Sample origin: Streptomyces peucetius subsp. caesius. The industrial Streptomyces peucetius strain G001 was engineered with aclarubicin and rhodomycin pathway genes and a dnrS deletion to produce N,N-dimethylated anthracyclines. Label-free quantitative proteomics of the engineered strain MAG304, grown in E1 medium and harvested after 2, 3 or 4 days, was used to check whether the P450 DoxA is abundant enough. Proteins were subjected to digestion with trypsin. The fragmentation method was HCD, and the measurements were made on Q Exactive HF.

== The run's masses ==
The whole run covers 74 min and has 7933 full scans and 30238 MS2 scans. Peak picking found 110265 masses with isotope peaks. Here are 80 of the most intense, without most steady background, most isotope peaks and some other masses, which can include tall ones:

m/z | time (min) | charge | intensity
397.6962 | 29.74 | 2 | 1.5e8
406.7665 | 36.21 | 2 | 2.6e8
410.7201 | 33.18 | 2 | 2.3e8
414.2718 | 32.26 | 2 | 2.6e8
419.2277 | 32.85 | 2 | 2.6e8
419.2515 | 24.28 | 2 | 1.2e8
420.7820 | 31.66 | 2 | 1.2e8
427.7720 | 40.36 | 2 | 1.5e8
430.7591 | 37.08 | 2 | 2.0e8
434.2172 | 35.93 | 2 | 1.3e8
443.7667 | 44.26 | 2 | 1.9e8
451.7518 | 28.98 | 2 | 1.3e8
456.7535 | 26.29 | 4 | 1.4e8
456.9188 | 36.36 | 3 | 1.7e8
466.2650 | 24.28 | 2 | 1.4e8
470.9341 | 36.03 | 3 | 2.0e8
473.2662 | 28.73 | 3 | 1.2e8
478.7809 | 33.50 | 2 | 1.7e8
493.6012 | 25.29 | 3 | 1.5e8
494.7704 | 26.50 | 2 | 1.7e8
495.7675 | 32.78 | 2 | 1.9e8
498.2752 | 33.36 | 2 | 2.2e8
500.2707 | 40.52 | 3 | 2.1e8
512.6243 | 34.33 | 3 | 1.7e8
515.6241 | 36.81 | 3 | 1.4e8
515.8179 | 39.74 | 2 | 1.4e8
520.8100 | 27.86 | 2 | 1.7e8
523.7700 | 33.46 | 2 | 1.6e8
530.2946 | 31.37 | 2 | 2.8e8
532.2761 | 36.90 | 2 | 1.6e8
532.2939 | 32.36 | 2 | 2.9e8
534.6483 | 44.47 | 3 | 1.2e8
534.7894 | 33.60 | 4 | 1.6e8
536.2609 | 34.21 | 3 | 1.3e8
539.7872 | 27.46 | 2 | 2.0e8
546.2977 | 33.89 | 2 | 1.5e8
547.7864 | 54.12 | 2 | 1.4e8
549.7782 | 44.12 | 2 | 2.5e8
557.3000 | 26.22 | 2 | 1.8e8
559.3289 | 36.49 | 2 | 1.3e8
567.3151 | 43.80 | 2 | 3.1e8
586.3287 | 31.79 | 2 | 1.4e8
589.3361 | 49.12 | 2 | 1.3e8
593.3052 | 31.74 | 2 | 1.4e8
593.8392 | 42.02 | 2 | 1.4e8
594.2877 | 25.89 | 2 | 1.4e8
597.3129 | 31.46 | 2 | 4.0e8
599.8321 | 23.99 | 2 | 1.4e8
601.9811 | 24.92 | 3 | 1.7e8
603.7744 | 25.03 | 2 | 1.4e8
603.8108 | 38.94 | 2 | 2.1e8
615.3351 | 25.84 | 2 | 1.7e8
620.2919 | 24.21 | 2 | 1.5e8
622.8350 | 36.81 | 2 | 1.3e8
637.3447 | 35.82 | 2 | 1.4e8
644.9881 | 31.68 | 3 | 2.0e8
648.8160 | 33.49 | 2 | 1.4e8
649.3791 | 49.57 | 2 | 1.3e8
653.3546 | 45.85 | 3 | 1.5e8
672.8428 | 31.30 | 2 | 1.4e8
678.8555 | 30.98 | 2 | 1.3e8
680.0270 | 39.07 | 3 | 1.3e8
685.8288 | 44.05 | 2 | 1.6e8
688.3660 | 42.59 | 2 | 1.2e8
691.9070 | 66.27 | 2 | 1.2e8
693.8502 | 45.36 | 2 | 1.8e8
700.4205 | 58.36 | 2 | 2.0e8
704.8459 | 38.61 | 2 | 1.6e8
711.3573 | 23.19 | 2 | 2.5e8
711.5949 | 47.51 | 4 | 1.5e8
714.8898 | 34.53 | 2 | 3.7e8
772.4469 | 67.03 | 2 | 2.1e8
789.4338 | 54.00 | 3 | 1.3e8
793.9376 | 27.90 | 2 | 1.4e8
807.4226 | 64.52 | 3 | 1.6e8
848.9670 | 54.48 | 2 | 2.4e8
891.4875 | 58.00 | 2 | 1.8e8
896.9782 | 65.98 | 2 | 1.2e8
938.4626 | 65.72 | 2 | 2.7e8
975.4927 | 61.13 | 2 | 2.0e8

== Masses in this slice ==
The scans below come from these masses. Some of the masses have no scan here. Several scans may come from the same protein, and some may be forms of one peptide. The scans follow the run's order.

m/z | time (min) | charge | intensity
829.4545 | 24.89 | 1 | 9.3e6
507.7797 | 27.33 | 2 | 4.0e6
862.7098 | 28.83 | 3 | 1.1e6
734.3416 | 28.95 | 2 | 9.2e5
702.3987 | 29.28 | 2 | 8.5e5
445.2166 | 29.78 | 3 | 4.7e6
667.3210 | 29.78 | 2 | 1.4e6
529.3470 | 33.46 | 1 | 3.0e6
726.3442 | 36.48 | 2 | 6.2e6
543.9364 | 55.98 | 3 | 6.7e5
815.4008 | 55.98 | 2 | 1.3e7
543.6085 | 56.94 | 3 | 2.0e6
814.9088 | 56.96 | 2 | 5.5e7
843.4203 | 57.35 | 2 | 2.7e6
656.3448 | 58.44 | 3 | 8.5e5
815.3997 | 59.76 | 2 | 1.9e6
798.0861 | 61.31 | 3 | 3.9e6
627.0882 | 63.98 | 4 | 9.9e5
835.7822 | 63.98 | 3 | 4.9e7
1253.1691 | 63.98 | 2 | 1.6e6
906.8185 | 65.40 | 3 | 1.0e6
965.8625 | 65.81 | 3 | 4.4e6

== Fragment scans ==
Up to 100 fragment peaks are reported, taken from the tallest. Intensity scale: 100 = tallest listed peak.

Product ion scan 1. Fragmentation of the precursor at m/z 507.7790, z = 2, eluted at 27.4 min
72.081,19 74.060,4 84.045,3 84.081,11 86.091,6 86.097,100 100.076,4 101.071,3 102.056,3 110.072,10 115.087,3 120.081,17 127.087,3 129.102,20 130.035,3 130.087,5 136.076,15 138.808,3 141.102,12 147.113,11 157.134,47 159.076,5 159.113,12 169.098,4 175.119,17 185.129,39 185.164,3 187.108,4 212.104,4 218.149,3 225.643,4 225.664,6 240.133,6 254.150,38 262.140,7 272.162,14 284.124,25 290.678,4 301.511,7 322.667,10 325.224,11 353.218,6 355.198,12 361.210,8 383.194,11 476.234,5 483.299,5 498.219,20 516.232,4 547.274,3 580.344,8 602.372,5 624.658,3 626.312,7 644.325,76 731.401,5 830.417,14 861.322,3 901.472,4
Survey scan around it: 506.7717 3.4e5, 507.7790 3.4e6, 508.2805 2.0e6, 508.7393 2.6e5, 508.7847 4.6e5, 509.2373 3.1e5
Peaks accounted for:
147.113 y1
262.140 y2
361.210 y3
476.234 y4
547.274 y5
644.325 y6
322.667 y6++
901.472 y9
185.129 b2
272.162 b3
129.102 y1-H2O
130.087 y1-NH3
626.312 y6-H2O
254.150 b3-H2O
353.218 b4-H2O
157.134 a2
141.102 PA-CO internal
159.076 AS internal
159.113 SV-CO internal
169.098 PA internal
187.108 SV internal
284.124 PAD internal
355.198 ASVP internal
383.194 VPAD internal
498.219 PADVD internal
72.081 imm(V)
84.081 imm(K-NH3)
86.097 imm(L/I)
Suggested sequence: LASVPADVDK
Conf.: 99%

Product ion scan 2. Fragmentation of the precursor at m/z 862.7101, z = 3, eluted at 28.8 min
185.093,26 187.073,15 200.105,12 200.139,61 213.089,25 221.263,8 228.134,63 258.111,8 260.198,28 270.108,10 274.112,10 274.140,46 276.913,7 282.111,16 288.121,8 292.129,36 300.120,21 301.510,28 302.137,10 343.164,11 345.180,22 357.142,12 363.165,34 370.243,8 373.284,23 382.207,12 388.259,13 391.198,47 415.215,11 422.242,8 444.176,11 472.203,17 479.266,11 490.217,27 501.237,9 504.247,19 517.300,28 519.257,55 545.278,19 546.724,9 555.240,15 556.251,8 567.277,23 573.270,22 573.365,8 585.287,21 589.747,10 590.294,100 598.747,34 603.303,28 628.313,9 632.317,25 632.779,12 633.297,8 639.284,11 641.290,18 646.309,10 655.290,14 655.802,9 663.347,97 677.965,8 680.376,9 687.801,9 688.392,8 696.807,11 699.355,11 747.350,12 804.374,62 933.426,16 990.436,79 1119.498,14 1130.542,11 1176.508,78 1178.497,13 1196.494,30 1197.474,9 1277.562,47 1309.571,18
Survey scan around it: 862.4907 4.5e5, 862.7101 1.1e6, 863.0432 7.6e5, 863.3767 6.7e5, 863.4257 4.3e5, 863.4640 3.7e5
Peaks accounted for:
260.198 y2
388.259 y3
517.300 y4
632.317 y5
747.350 y6
804.374 y7
933.426 y8
990.436 y9
1119.498 y10
1176.508 y11
1277.562 y12
639.284 y12++
185.093 b2
300.120 b3
357.142 b4
444.176 b5
1196.494 b12
598.747 b12++
1309.571 b13
655.290 b13++
282.111 b3-H2O
1178.497 b12-H2O
589.747 b12-H2O++
696.807 b14-H2O++
270.108 PDG internal
288.121 TGE internal
343.164 DNL internal
Suggested sequence: SPDGSVEHTGDNLTGEGEGDDEQIK
Conf.: 70%
Other candidates: SPDGSVEHTGDNITGEGEGDDEQIK - 25%

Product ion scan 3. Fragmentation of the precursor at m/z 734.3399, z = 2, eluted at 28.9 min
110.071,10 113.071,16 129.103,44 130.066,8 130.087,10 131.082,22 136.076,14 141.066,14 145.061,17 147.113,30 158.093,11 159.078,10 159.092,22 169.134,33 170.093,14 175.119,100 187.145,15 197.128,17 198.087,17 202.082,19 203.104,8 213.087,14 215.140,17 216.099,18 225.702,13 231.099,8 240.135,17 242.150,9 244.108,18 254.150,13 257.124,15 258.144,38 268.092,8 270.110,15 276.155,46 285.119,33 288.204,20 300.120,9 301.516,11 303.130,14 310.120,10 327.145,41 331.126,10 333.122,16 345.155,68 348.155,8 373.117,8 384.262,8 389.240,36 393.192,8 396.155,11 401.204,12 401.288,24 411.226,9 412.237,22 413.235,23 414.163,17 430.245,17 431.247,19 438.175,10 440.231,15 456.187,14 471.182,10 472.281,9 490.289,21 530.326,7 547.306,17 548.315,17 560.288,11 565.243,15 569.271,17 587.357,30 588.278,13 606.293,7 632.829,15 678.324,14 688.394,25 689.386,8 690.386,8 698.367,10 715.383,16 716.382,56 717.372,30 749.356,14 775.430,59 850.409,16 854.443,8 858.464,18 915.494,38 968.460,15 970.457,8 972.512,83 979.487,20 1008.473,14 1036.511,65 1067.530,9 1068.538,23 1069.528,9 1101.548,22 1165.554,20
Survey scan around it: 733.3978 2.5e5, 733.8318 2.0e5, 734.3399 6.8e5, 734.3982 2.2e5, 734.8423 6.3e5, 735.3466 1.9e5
Peaks accounted for:
175.119 y1
288.204 y2
401.288 y3
530.326 y4
587.357 y5
688.394 y6
775.430 y7
979.487 y9
1036.511 y10
1165.554 y11
145.061 b2
202.082 b3
303.130 b4
158.093 y1-NH3
384.262 y3-NH3
858.464 y8-CH4SO
915.494 y9-CH4SO
972.512 y10-CH4SO
1101.548 y11-CH4SO
285.119 b4-H2O
414.163 b5-H2O
471.182 b6-H2O
198.087 GGT-H2O internal
216.099 GGT internal
401.204 TGEL internal
Suggested sequence: SGGTEGGM(ox)STGELLR
Conf.: 99%

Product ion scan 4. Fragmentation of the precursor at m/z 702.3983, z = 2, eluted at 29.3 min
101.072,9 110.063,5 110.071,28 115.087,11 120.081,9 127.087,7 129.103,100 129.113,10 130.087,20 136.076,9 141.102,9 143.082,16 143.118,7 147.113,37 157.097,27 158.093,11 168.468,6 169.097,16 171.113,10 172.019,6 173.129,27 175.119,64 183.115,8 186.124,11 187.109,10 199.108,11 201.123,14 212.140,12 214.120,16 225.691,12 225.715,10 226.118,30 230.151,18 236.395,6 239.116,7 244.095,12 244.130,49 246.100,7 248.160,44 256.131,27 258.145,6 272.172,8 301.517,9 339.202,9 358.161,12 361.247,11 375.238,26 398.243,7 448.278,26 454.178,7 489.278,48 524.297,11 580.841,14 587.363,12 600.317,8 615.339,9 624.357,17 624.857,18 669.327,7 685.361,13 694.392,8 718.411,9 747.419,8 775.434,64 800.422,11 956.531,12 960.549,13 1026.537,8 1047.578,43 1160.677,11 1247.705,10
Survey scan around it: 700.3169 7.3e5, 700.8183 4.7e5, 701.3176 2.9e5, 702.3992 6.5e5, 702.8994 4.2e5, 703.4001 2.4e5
Peaks accounted for:
147.113 y1
248.160 y2
361.247 y3
448.278 y4
718.411 y7
775.434 y8
960.549 y9
1047.578 y10
524.297 y10++
1160.677 y11
580.841 y11++
1247.705 y12
624.357 y12++
157.097 b2
244.130 b3
956.531 b10
130.087 y1-NH3
230.151 y2-H2O
615.339 y12-H2O++
226.118 b3-H2O
339.202 b4-H2O
1026.537 b11-NH3
129.103 a2
169.097 VS-H2O internal
173.129 SL-CO internal
183.115 SL-H2O internal
186.124 NV-CO internal
187.109 VS internal
201.123 SL internal
214.120 NV internal
624.857 y12++ iso1
Suggested sequence: GVSLSK(cam)GGNVSLTK
Conf.: 75%
Other candidates: another sequence or form - 25%

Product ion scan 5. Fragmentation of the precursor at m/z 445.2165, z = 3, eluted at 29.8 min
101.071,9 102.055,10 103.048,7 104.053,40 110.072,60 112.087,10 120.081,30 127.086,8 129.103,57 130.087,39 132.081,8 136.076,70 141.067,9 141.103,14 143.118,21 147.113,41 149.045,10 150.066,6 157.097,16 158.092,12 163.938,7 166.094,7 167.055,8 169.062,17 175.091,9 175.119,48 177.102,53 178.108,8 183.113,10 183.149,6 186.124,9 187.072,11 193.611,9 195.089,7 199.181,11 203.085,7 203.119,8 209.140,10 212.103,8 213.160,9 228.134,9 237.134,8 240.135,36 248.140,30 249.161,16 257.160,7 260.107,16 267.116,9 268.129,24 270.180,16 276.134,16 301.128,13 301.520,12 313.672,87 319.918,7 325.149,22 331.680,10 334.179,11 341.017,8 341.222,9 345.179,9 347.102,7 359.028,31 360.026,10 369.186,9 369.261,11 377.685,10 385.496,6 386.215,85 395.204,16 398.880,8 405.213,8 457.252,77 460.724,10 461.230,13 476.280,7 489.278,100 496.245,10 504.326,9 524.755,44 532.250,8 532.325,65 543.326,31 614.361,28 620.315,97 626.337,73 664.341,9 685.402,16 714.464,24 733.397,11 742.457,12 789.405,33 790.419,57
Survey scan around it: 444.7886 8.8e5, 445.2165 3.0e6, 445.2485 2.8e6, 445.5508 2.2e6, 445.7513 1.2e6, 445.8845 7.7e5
Peaks accounted for:
175.119 y1
489.278 y5
626.337 y6
313.672 y6++
789.405 y7
395.204 y7++
460.724 y8++
496.245 y9++
524.755 y10++
187.072 b2
158.092 y1-NH3
169.062 b2-H2O
268.129 b3-H2O
325.149 b4-H2O
102.055 a1
228.134 VGA internal
260.107 GAM internal
104.053 imm(M)
110.072 imm(H)
112.087 imm(R-NH3)
136.076 imm(Y)
Suggested sequence: EGVGAMYHGSIGR
Conf.: 99%
Likely interfering peptide: VGLYAPGGR, charge 2, m/z 445.25; its peaks: b2 157.097, b3 270.180, y4 386.215, y5 457.252, y6 620.315, y7 733.397, y8 790.419

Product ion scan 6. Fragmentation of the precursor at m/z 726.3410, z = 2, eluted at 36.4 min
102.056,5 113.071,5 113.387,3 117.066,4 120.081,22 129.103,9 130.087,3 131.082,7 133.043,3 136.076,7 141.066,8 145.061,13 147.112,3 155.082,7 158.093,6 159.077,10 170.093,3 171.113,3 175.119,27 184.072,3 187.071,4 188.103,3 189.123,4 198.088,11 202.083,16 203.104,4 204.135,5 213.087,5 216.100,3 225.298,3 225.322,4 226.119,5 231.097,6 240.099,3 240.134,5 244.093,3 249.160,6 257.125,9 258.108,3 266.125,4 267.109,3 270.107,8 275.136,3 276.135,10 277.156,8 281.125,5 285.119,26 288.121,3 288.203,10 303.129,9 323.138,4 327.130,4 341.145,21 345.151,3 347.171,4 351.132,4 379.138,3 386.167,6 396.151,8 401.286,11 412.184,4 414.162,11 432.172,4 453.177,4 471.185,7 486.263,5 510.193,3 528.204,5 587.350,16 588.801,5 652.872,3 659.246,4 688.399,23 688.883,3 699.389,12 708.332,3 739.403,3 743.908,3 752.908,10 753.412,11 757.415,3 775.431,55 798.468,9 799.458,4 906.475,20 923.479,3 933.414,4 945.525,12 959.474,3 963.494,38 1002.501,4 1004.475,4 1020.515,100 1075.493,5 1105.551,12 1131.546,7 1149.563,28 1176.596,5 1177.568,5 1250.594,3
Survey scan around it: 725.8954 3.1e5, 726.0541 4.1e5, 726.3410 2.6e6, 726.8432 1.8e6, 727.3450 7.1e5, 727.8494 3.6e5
Against scan 3, the neutral mass is about 16.00 Da lighter. Shared peaks include that scan's b3, b4, y1, y2, y3, y5, y6 and y7. Shifted by that mass: scan 3's y9 to 963.494, y10 to 1020.515, y11 to 1149.563.
Peaks accounted for:
175.119 y1
288.203 y2
401.286 y3
587.350 y5
688.399 y6
775.431 y7
906.475 y8
963.494 y9
1020.515 y10
1149.563 y11
1250.594 y12
145.061 b2
202.083 b3
303.129 b4
432.172 b5
158.093 y1-NH3
757.415 y7-H2O
1002.501 y10-H2O
1131.546 y11-H2O
184.072 b3-H2O
285.119 b4-H2O
414.162 b5-H2O
471.185 b6-H2O
528.204 b7-H2O
659.246 b8-H2O
117.066 a2
275.136 a4
131.082 GT-CO internal
141.066 GT-H2O internal
159.077 GT internal
187.071 EG internal
198.088 GGT-H2O internal
203.104 TE-CO internal
213.087 TE-H2O internal
216.100 GGT internal
231.097 TE internal
244.093 EGG internal
270.107 GTE-H2O internal
288.121 GTE internal
102.056 imm(E)
Suggested sequence: SGGTEGGMSTGELLR
Conf.: 90%

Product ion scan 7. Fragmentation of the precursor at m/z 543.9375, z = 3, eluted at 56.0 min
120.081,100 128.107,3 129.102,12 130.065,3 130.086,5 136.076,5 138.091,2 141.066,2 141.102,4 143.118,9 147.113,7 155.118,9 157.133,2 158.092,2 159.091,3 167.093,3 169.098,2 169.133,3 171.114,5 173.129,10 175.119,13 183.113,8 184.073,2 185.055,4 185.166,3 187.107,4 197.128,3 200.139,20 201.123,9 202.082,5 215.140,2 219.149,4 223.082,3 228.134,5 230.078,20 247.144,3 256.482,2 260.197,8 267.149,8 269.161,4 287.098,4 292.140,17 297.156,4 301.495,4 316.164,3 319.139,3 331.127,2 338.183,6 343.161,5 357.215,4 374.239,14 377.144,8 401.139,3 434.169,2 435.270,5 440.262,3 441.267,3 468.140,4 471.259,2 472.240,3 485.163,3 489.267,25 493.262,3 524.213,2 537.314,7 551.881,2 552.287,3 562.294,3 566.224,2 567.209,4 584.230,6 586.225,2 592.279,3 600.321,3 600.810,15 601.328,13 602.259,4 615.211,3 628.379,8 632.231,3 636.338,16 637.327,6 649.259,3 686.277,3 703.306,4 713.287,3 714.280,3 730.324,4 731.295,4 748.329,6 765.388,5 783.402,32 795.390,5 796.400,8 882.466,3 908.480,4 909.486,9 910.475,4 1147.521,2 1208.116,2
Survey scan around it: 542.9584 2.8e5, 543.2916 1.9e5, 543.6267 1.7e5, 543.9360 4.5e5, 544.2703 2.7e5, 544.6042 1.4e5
Peaks accounted for:
147.113 y1
260.197 y2
374.239 y3
489.267 y4
636.338 y5
783.402 y6
882.466 y7
600.810 y10++
201.123 b2
748.329 b7
129.102 y1-H2O
130.086 y1-NH3
357.215 y3-NH3
471.259 y4-H2O
472.240 y4-NH3
183.113 b2-H2O
297.156 b3-H2O
584.230 b6-NH3
730.324 b7-H2O
731.295 b7-NH3
173.129 a2
200.139 NL-CO internal
202.082 ND-CO internal
219.149 FV-CO internal
228.134 NL internal
230.078 ND internal
247.144 FV internal
287.098 NDG internal
319.139 GNF internal
331.127 TND internal
343.161 N(deam)NL internal
377.144 FN(deam)N internal
401.139 NDGN internal
434.169 DGNF internal
524.213 FFN(deam)N internal
120.081 imm(F)
Suggested sequence: VTNDGNFVFFN(deam)NLK
Conf.: 98%

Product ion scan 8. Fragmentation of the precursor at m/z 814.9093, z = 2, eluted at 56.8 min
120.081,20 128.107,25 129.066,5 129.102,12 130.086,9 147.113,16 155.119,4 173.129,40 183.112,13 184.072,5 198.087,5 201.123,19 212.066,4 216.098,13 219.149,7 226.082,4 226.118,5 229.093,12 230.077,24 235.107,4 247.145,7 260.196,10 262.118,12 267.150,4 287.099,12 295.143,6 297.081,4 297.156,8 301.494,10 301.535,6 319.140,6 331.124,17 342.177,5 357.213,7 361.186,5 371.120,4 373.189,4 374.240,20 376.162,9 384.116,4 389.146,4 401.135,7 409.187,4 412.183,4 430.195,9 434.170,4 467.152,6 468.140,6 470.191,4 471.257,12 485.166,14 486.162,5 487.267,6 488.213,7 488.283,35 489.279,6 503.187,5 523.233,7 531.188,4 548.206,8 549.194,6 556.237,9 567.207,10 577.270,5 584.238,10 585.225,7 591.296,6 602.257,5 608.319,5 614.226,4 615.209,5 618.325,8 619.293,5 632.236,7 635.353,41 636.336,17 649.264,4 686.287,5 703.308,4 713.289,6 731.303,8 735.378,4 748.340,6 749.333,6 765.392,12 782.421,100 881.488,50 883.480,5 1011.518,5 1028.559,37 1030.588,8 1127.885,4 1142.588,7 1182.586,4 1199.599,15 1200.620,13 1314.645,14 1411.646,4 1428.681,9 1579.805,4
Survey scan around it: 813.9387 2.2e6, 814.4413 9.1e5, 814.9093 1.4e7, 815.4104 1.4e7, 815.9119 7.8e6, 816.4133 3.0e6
Against scan 7, this peptide measures about 0.99 Da lighter. The peaks in common include that scan's b2, y1, y2 and y3. Moved by the same mass: that scan's y4 to 488.283, y5 to 635.353, y6 to 782.421, y7 to 881.488.
Peaks accounted for:
147.113 y1
260.196 y2
374.240 y3
488.283 y4
635.353 y5
782.421 y6
881.488 y7
1028.559 y8
1142.588 y9
1314.645 y11
1428.681 y12
201.123 b2
430.195 b4
129.102 y1-H2O
130.086 y1-NH3
357.213 y3-NH3
471.257 y4-NH3
618.325 y5-NH3
765.392 y6-NH3
1011.518 y8-NH3
1182.586 y10-NH3
1411.646 y12-NH3
183.112 b2-H2O
297.156 b3-H2O
412.183 b4-H2O
470.191 b5-NH3
584.238 b6-NH3
731.303 b7-NH3
173.129 a2
198.087 TN-H2O internal
216.098 TN internal
219.149 FV-CO internal
229.093 NN internal
230.077 ND internal
247.145 FV internal
262.118 NF internal
267.150 FF-CO internal
287.099 NDG internal
295.143 FF internal
319.140 GNF internal
331.124 TND internal
342.177 NNL internal
361.186 NFV internal
376.162 FNN internal
409.187 FFN internal
434.170 DGNF internal
523.233 FFNN internal
120.081 imm(F)
Suggested sequence: VTNDGNFVFFNNLK
Conf.: 99%

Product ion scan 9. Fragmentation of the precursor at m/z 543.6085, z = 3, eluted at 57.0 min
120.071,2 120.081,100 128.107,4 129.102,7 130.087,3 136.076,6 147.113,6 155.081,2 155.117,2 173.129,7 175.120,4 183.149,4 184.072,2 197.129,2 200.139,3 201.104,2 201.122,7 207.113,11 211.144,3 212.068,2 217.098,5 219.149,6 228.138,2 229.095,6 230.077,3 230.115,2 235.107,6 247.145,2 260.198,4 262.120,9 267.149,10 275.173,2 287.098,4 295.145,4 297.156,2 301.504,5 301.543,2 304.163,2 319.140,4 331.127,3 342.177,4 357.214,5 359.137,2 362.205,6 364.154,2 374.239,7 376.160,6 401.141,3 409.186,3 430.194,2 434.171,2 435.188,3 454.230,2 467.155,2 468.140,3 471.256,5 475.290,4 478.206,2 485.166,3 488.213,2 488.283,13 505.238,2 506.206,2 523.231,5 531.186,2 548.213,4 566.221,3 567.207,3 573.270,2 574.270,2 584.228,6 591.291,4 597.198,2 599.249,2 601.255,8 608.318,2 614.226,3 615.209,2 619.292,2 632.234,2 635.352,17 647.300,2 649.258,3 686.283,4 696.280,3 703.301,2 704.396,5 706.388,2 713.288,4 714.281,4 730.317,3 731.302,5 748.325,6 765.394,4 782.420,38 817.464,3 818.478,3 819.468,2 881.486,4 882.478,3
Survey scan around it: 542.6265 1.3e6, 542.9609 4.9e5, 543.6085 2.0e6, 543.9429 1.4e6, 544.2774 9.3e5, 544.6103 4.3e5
The same neutral mass as scan 8, in a different charge state and at about the same time. The peaks in common include that scan's b4, y1, y2, y3, y4, y5, y6 and y7.
Peaks accounted for:
147.113 y1
260.198 y2
374.239 y3
488.283 y4
635.352 y5
782.420 y6
881.486 y7
201.122 b2
430.194 b4
601.255 b6
748.325 b7
129.102 y1-H2O
130.087 y1-NH3
357.214 y3-NH3
471.256 y4-NH3
765.394 y6-NH3
297.156 b3-H2O
584.228 b6-NH3
730.317 b7-H2O
731.302 b7-NH3
173.129 a2
219.149 FV-CO internal
229.095 NN internal
230.077 ND internal
247.145 FV internal
262.120 NF internal
267.149 FF-CO internal
287.098 NDG internal
295.145 FF internal
319.140 GNF internal
331.127 TND internal
342.177 NNL internal
376.160 FNN internal
401.141 NDGN internal
409.186 FFN internal
523.231 FFNN internal
120.081 imm(F)
Suggested sequence: VTNDGNFVFFNNLK
Conf.: 99%
Likely interfering peptide: SFEAYPIITQISGAK, charge 3, m/z 542.29; its peaks: b2 235.107, y3 275.173, y4 362.205, b4 435.188, y5 475.290, y7 704.396

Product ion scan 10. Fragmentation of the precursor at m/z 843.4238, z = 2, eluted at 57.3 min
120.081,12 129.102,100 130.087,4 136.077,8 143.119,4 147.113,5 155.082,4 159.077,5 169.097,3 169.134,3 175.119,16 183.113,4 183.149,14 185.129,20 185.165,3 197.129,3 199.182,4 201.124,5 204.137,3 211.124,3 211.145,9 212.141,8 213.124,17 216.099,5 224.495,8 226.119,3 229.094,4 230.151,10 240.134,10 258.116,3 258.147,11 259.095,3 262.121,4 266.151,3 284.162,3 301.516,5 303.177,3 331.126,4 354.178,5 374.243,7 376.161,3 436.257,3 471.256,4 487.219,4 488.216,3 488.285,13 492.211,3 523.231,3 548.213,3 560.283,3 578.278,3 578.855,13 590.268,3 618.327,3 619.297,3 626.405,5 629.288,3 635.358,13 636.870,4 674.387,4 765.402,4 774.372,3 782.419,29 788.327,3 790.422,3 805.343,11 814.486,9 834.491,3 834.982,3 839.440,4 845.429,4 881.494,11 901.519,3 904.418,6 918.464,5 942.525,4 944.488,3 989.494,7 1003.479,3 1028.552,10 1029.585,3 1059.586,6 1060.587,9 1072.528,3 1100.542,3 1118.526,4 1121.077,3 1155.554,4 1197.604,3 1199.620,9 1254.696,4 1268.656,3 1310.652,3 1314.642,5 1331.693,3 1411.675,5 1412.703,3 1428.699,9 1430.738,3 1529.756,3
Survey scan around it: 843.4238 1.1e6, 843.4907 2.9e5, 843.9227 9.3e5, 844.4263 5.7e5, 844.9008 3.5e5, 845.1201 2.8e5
Compared with scan 8, this peptide measures about 57.03 Da heavier. Shared peaks include scan 8's y3, y4, y5, y6, y7, y8, y11 and y12. Shifted by that mass: scan 8's b2 to 258.147, b4 to 487.219, y9 to 1199.620 (y10 here).
Peaks accounted for:
147.113 y1
374.243 y3
488.285 y4
635.358 y5
782.419 y6
881.494 y7
1028.552 y8
1199.620 y10
1314.642 y11
1428.699 y12
1529.756 y13
258.147 b2
487.219 b4
805.343 b7
904.418 b8
130.087 y1-NH3
471.256 y4-NH3
618.327 y5-NH3
765.402 y6-NH3
1411.675 y12-NH3
240.134 b2-H2O
354.178 b3-H2O
788.327 b7-NH3
129.102 a1
230.151 a2
216.099 TN internal
229.094 NN internal
262.121 NF internal
331.126 TND internal
376.161 FNN internal
523.231 FFNN internal
120.081 imm(F)
Suggested sequence: (cam)-VTNDGNFVFFNNLK
Conf.: 85%
Other candidates: another sequence or form - 15%

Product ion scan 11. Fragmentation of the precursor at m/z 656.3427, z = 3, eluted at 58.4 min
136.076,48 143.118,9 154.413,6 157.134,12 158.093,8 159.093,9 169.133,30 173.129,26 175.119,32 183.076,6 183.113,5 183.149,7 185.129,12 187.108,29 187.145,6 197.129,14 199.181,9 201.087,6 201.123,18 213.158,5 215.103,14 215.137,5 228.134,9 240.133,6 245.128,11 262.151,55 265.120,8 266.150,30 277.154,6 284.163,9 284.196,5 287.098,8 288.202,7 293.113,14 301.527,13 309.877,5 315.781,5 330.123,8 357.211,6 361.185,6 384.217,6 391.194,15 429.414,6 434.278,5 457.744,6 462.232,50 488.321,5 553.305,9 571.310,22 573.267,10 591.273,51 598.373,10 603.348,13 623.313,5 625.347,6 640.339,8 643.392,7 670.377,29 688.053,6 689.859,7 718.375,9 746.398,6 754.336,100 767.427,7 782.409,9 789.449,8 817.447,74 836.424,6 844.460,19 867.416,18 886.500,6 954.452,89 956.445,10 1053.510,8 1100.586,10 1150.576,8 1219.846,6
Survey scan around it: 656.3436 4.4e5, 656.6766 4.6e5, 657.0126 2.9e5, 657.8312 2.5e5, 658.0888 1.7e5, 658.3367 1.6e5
Peaks accounted for:
175.119 y1
262.151 y2
391.194 y3
462.232 y4
591.273 y5
754.336 y6
867.416 y7
954.452 y8
1053.510 y9
1150.576 y10
215.103 b2
571.310 b5
670.377 b6
817.447 b7
1100.586 b10
158.093 y1-NH3
245.128 y2-NH3
573.267 y5-H2O
689.859 y12-H2O++
746.398 y13-H2O++
553.305 b5-H2O
277.154 b5-H2O++
187.108 a2
789.449 a7
169.133 PV-CO internal
173.129 SI-CO internal
183.076 EA-H2O internal
183.113 SI-H2O internal
197.129 PV internal
201.087 EA internal
201.123 SI internal
213.158 IV internal
265.120 YE-CO internal
266.150 PVS-H2O internal
284.163 PVS internal
293.113 YE internal
357.211 DKI internal
488.321 KIVF internal
136.076 imm(Y)
Suggested sequence: DVDKIVFPVSIYEAESR
Conf.: 99%

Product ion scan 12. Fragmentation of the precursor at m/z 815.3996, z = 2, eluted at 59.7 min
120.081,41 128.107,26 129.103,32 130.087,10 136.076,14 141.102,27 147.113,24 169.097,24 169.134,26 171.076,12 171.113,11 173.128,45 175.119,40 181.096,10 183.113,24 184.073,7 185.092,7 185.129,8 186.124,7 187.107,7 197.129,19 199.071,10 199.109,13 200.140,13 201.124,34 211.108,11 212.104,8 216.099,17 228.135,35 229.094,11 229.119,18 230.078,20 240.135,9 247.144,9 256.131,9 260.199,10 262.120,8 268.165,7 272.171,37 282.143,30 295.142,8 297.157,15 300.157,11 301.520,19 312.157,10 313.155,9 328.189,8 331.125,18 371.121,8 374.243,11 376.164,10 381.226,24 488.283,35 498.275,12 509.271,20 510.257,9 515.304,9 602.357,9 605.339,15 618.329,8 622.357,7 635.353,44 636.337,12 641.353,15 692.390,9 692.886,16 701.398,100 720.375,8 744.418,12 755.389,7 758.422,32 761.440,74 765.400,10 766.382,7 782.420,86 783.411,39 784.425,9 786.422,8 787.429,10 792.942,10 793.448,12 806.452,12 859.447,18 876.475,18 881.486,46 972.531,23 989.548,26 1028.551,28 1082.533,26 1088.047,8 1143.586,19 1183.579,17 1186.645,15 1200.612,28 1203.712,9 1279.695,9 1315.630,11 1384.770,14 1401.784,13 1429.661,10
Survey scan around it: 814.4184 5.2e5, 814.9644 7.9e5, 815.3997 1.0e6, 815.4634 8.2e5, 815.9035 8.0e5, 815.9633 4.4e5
Same neutral mass as scan 7, at another charge, but 4 min later. A modification may sit on another residue here, which would move the fragments between the two sites. Recurring here: scan 7's b2, y1, y2 and y3.
Peaks accounted for:
147.113 y1
260.199 y2
374.243 y3
488.283 y4
635.353 y5
782.420 y6
881.486 y7
1028.551 y8
1143.586 y9
1200.612 y10
1315.630 y11
1429.661 y12
201.124 b2
129.103 y1-H2O
130.087 y1-NH3
618.329 y5-NH3
765.400 y6-NH3
1183.579 y10-NH3
183.113 b2-H2O
297.157 b3-H2O
173.128 a2
331.125 TND internal
376.164 FNN internal
120.081 imm(F)
Suggested sequence: VTNDGN(deam)FVFFNNLK
Conf.: 98%

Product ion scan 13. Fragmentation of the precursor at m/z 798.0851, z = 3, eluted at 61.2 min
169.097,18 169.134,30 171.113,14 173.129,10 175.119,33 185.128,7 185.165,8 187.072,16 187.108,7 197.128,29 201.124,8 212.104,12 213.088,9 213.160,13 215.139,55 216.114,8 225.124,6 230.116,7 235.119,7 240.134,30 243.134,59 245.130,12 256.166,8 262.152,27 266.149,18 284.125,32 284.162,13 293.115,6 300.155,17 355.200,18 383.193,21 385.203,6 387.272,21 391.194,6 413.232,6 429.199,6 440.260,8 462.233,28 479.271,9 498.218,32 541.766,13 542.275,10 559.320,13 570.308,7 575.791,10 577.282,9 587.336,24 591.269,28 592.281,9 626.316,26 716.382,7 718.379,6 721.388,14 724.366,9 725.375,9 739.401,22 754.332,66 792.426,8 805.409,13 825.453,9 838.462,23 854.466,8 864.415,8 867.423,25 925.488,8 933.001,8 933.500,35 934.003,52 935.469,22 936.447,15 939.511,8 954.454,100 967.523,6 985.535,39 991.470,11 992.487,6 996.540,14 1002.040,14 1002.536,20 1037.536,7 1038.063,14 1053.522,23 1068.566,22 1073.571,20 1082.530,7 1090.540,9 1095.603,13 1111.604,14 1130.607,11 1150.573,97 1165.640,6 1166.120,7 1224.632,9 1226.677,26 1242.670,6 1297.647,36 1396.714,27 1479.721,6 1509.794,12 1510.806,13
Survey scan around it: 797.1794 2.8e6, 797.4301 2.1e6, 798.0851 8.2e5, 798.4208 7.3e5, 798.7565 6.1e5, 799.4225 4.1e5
Compared with scan 11, this peptide measures about 425.23 Da heavier. Shared peaks include that scan's y3, y4, y5, y6, y7, y8, y9 and y10. Moved by the same mass: scan 11's b5 to 996.540 (b10 here), b6 to 1095.603 (b11 here), b7 to 1242.670 (b12 here).
Peaks accounted for:
175.119 y1
262.152 y2
391.194 y3
462.233 y4
591.269 y5
754.332 y6
867.423 y7
954.454 y8
1053.522 y9
1150.573 y10
575.791 y10++
1297.647 y11
1396.714 y12
1509.794 y13
355.200 b4
996.540 b10
1095.603 b11
1242.670 b12
936.447 y8-H2O
240.134 b3-H2O
266.149 SVP-H2O internal
284.125 PAD internal
284.162 SVP internal
383.193 VPAD internal
498.218 PADVD internal
626.316 PADVDK internal
1510.806 y13 iso1
Suggested sequence: ASVPADVDKIVFPVSIYEAESR
Conf.: 99%

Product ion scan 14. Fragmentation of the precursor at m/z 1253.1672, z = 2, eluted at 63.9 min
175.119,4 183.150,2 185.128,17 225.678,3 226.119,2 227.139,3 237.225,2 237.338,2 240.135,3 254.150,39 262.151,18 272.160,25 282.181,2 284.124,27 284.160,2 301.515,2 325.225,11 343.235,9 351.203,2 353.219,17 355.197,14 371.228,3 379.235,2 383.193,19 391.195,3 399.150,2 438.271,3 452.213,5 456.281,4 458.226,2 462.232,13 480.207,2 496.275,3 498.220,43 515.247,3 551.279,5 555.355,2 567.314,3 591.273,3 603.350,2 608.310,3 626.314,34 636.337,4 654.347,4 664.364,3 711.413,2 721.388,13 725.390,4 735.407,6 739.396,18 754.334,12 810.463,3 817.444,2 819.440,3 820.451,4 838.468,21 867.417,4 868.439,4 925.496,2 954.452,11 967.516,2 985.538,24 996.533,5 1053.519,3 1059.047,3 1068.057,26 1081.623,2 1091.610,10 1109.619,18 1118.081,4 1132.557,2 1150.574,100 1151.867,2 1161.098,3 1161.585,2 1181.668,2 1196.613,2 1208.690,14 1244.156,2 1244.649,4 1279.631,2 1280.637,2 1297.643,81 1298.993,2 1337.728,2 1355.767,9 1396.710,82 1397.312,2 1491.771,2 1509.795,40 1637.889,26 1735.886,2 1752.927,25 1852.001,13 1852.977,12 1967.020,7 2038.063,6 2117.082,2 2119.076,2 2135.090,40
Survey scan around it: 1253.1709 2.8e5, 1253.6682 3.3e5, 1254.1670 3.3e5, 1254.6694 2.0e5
Relative to scan 13, the neutral mass is about 113.09 Da heavier. Recurring here: that scan's y6, y7, y8, y9, y10, y11, y12 and y13. Moved by the same mass: that scan's b10 to 1109.619 (b11 here), b11 to 1208.690 (b12 here), b12 to 1355.767 (b13 here).
Peaks accounted for:
175.119 y1
262.151 y2
391.195 y3
462.232 y4
591.273 y5
754.334 y6
867.417 y7
954.452 y8
1053.519 y9
1150.574 y10
1297.643 y11
1396.710 y12
1509.795 y13
1637.889 y14
819.440 y14++
1752.927 y15
1852.001 y16
1967.020 y17
2038.063 y18
2135.090 y19
1068.057 y19++
1161.098 y21++
1196.613 y22++
185.128 b2
272.160 b3
371.228 b4
654.347 b7
868.439 b9
996.533 b10
1109.619 b11
1208.690 b12
1355.767 b13
1132.557 y10-H2O
1279.631 y11-H2O
1491.771 y13-H2O
1735.886 y15-NH3
2117.082 y19-H2O
1059.047 y19-H2O++
254.150 b3-H2O
353.219 b4-H2O
636.337 b7-H2O
735.407 b8-H2O
1091.610 b11-H2O
343.235 a4
1081.623 a11
1244.156 p-H2O++
1244.649 p-NH3++
284.124 PAD internal
284.160 SVP internal
355.197 ASVP internal
383.193 VPAD internal
456.281 VDKI internal
458.226 DVDK internal
498.220 PADVD internal
626.314 PADVDK internal
1280.637 y11-H2O iso1
Suggested sequence: LASVPADVDKIVFPVSIYEAESR
Conf.: 99%

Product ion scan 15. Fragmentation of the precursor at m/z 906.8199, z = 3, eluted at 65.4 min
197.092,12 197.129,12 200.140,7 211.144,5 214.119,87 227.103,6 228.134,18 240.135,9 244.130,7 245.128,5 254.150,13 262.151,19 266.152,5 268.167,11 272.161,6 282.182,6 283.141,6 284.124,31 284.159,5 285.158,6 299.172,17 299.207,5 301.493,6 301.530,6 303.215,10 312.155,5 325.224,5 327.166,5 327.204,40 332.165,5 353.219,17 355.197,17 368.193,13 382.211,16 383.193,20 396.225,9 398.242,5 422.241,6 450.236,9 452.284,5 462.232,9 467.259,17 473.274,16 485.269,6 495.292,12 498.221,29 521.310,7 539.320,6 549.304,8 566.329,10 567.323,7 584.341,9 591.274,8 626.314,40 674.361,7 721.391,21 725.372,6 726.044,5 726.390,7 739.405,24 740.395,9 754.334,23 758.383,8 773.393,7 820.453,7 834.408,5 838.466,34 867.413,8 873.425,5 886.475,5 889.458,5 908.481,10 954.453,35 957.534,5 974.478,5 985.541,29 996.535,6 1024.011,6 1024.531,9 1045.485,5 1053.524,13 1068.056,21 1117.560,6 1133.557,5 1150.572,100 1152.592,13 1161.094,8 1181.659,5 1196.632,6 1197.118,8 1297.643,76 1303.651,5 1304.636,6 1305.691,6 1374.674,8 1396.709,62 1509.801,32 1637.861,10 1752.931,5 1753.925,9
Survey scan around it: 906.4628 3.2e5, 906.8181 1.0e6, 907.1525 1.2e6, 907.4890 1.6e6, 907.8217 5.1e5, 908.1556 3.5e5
Against scan 14, this peptide measures about 213.12 Da heavier. The peaks in common include scan 14's y10, y11, y12, y13, y15, y19++, y21++ and y22++. Shifted by that mass: that scan's b2 to 398.242 (b4 here), b3 to 485.269 (b5 here), b4 to 584.341 (b6 here).
Peaks accounted for:
262.151 y2
462.232 y4
591.274 y5
754.334 y6
867.413 y7
954.453 y8
1053.524 y9
1150.572 y10
1297.643 y11
1396.709 y12
1509.801 y13
1752.931 y15
1068.056 y19++
1161.094 y21++
1196.632 y22++
214.119 b2
327.204 b3
398.242 b4
485.269 b5
584.341 b6
245.128 y2-NH3
1133.557 y10-NH3
1152.592 y21-NH3++
197.092 b2-NH3
467.259 b5-H2O
566.329 b6-H2O
567.323 b6-NH3
1305.691 b13-NH3
299.207 a3
197.129 VP internal
200.140 NL-CO internal
228.134 NL internal
244.130 DK internal
254.150 LAS-H2O internal
266.152 SVP-H2O internal
268.167 VPA internal
272.161 LAS internal
284.124 PAD internal
284.159 SVP internal
299.172 NLA internal
355.197 ASVP internal
383.193 VPAD internal
498.221 PADVD internal
626.314 PADVDK internal
1753.925 y15 iso1
Suggested sequence: VNLASVPADVDKIVFPVSIYEAESR
Conf.: 99%

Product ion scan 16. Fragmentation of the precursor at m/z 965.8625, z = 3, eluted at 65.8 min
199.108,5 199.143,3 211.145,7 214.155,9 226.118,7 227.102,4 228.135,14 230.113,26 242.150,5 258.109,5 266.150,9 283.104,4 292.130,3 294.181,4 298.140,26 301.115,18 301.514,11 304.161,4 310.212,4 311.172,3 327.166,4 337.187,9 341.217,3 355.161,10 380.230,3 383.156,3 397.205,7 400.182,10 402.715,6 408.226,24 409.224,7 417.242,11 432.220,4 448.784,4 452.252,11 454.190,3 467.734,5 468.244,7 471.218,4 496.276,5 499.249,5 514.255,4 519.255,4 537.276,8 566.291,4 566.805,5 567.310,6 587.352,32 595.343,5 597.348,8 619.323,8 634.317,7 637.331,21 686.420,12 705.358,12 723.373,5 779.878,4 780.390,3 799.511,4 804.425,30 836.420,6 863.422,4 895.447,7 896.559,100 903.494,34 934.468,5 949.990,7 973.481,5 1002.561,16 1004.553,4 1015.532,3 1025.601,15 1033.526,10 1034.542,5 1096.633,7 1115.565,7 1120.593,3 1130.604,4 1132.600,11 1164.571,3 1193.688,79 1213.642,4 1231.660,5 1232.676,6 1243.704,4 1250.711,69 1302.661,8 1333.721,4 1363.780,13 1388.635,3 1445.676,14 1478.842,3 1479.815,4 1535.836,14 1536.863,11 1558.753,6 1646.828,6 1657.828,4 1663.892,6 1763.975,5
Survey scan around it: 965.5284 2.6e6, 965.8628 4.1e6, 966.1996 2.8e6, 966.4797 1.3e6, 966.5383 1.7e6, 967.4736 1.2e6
Peaks accounted for:
304.161 y2
417.242 y3
587.352 y5
294.181 y5++
686.420 y6
799.511 y7
896.559 y8
448.784 y8++
1025.601 y9
1096.633 y10
1193.688 y11
597.348 y11++
1250.711 y12
1363.780 y13
1478.842 y14
1535.836 y15
1663.892 y16
230.113 b2
327.166 b3
566.291 b6
637.331 b7
863.422 b9
934.468 b10
1033.526 b11
1132.600 b12
1231.660 b13
1232.676 y12-H2O
619.323 b7-H2O
1015.532 b11-H2O
1115.565 b12-NH3
1213.642 b13-H2O
199.108 PE-CO internal
199.143 VV internal
211.145 PL internal
226.118 QP internal
227.102 PE internal
228.135 VQ internal
266.150 PPA internal
298.140 APE internal
301.115 QGD internal
310.212 PLV internal
311.172 PAAA internal
337.187 PPAA internal
355.161 GPAE internal
397.205 PEAV internal
400.182 VQGD internal
408.226 PPAAA internal
496.276 PEAVV internal
595.343 PEAVVV internal
Suggested sequence: TQPPAAAPEAVVVQGDLGPAEPLVGLIER picked at isotope +1
Conf.: 99%

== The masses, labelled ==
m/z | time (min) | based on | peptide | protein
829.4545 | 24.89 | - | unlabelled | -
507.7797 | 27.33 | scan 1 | LASVPADVDK | TerD family protein (A0ABY6I829)
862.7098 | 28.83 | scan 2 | SPDGSVEHTGDNLTGEGEGDDEQIK (I or L uncertain) | TerD family protein (A0ABY6I829)
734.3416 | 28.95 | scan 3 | SGGTEGGM(ox)STGELLR | -
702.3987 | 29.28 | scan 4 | GVSLSK(cam)GGNVSLTK (uncertain) | TerD family protein (A0ABY6I829), if the peptide is right
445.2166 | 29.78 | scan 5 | EGVGAMYHGSIGR | -
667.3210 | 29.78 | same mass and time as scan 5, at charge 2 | EGVGAMYHGSIGR | -
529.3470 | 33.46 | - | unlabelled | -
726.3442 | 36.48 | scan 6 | SGGTEGGMSTGELLR | -
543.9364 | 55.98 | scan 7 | VTNDGNFVFFN(deam)NLK | TerD family protein (A0ABY6I829)
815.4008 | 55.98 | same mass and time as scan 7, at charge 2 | VTNDGNFVFFN(deam)NLK | TerD family protein (A0ABY6I829)
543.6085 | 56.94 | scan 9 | VTNDGNFVFFNNLK | TerD family protein (A0ABY6I829)
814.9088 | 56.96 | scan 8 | VTNDGNFVFFNNLK | TerD family protein (A0ABY6I829)
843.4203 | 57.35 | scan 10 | (cam)-VTNDGNFVFFNNLK | TerD family protein (A0ABY6I829)
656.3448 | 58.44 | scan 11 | DVDKIVFPVSIYEAESR | TerD family protein (A0ABY6I829)
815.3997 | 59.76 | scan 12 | VTNDGN(deam)FVFFNNLK | TerD family protein (A0ABY6I829)
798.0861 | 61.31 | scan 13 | ASVPADVDKIVFPVSIYEAESR | TerD family protein (A0ABY6I829)
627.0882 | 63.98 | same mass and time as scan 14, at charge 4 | LASVPADVDKIVFPVSIYEAESR | TerD family protein (A0ABY6I829)
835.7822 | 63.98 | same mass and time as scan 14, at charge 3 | LASVPADVDKIVFPVSIYEAESR | TerD family protein (A0ABY6I829)
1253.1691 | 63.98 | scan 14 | LASVPADVDKIVFPVSIYEAESR | TerD family protein (A0ABY6I829)
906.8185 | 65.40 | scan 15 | VNLASVPADVDKIVFPVSIYEAESR | TerD family protein (A0ABY6I829)
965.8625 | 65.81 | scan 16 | TQPPAAAPEAVVVQGDLGPAEPLVGLIER picked at isotope +1 | -

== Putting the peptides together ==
- Scans 1, 2, 7, 8, 9, 10, 11, 12, 13, 14 and 15: 7 peptides of TerD family protein (OGH68_10700, A0ABY6I829). These scans cover residues 54-117 of its 191 residues. Scan 4 may belong here too.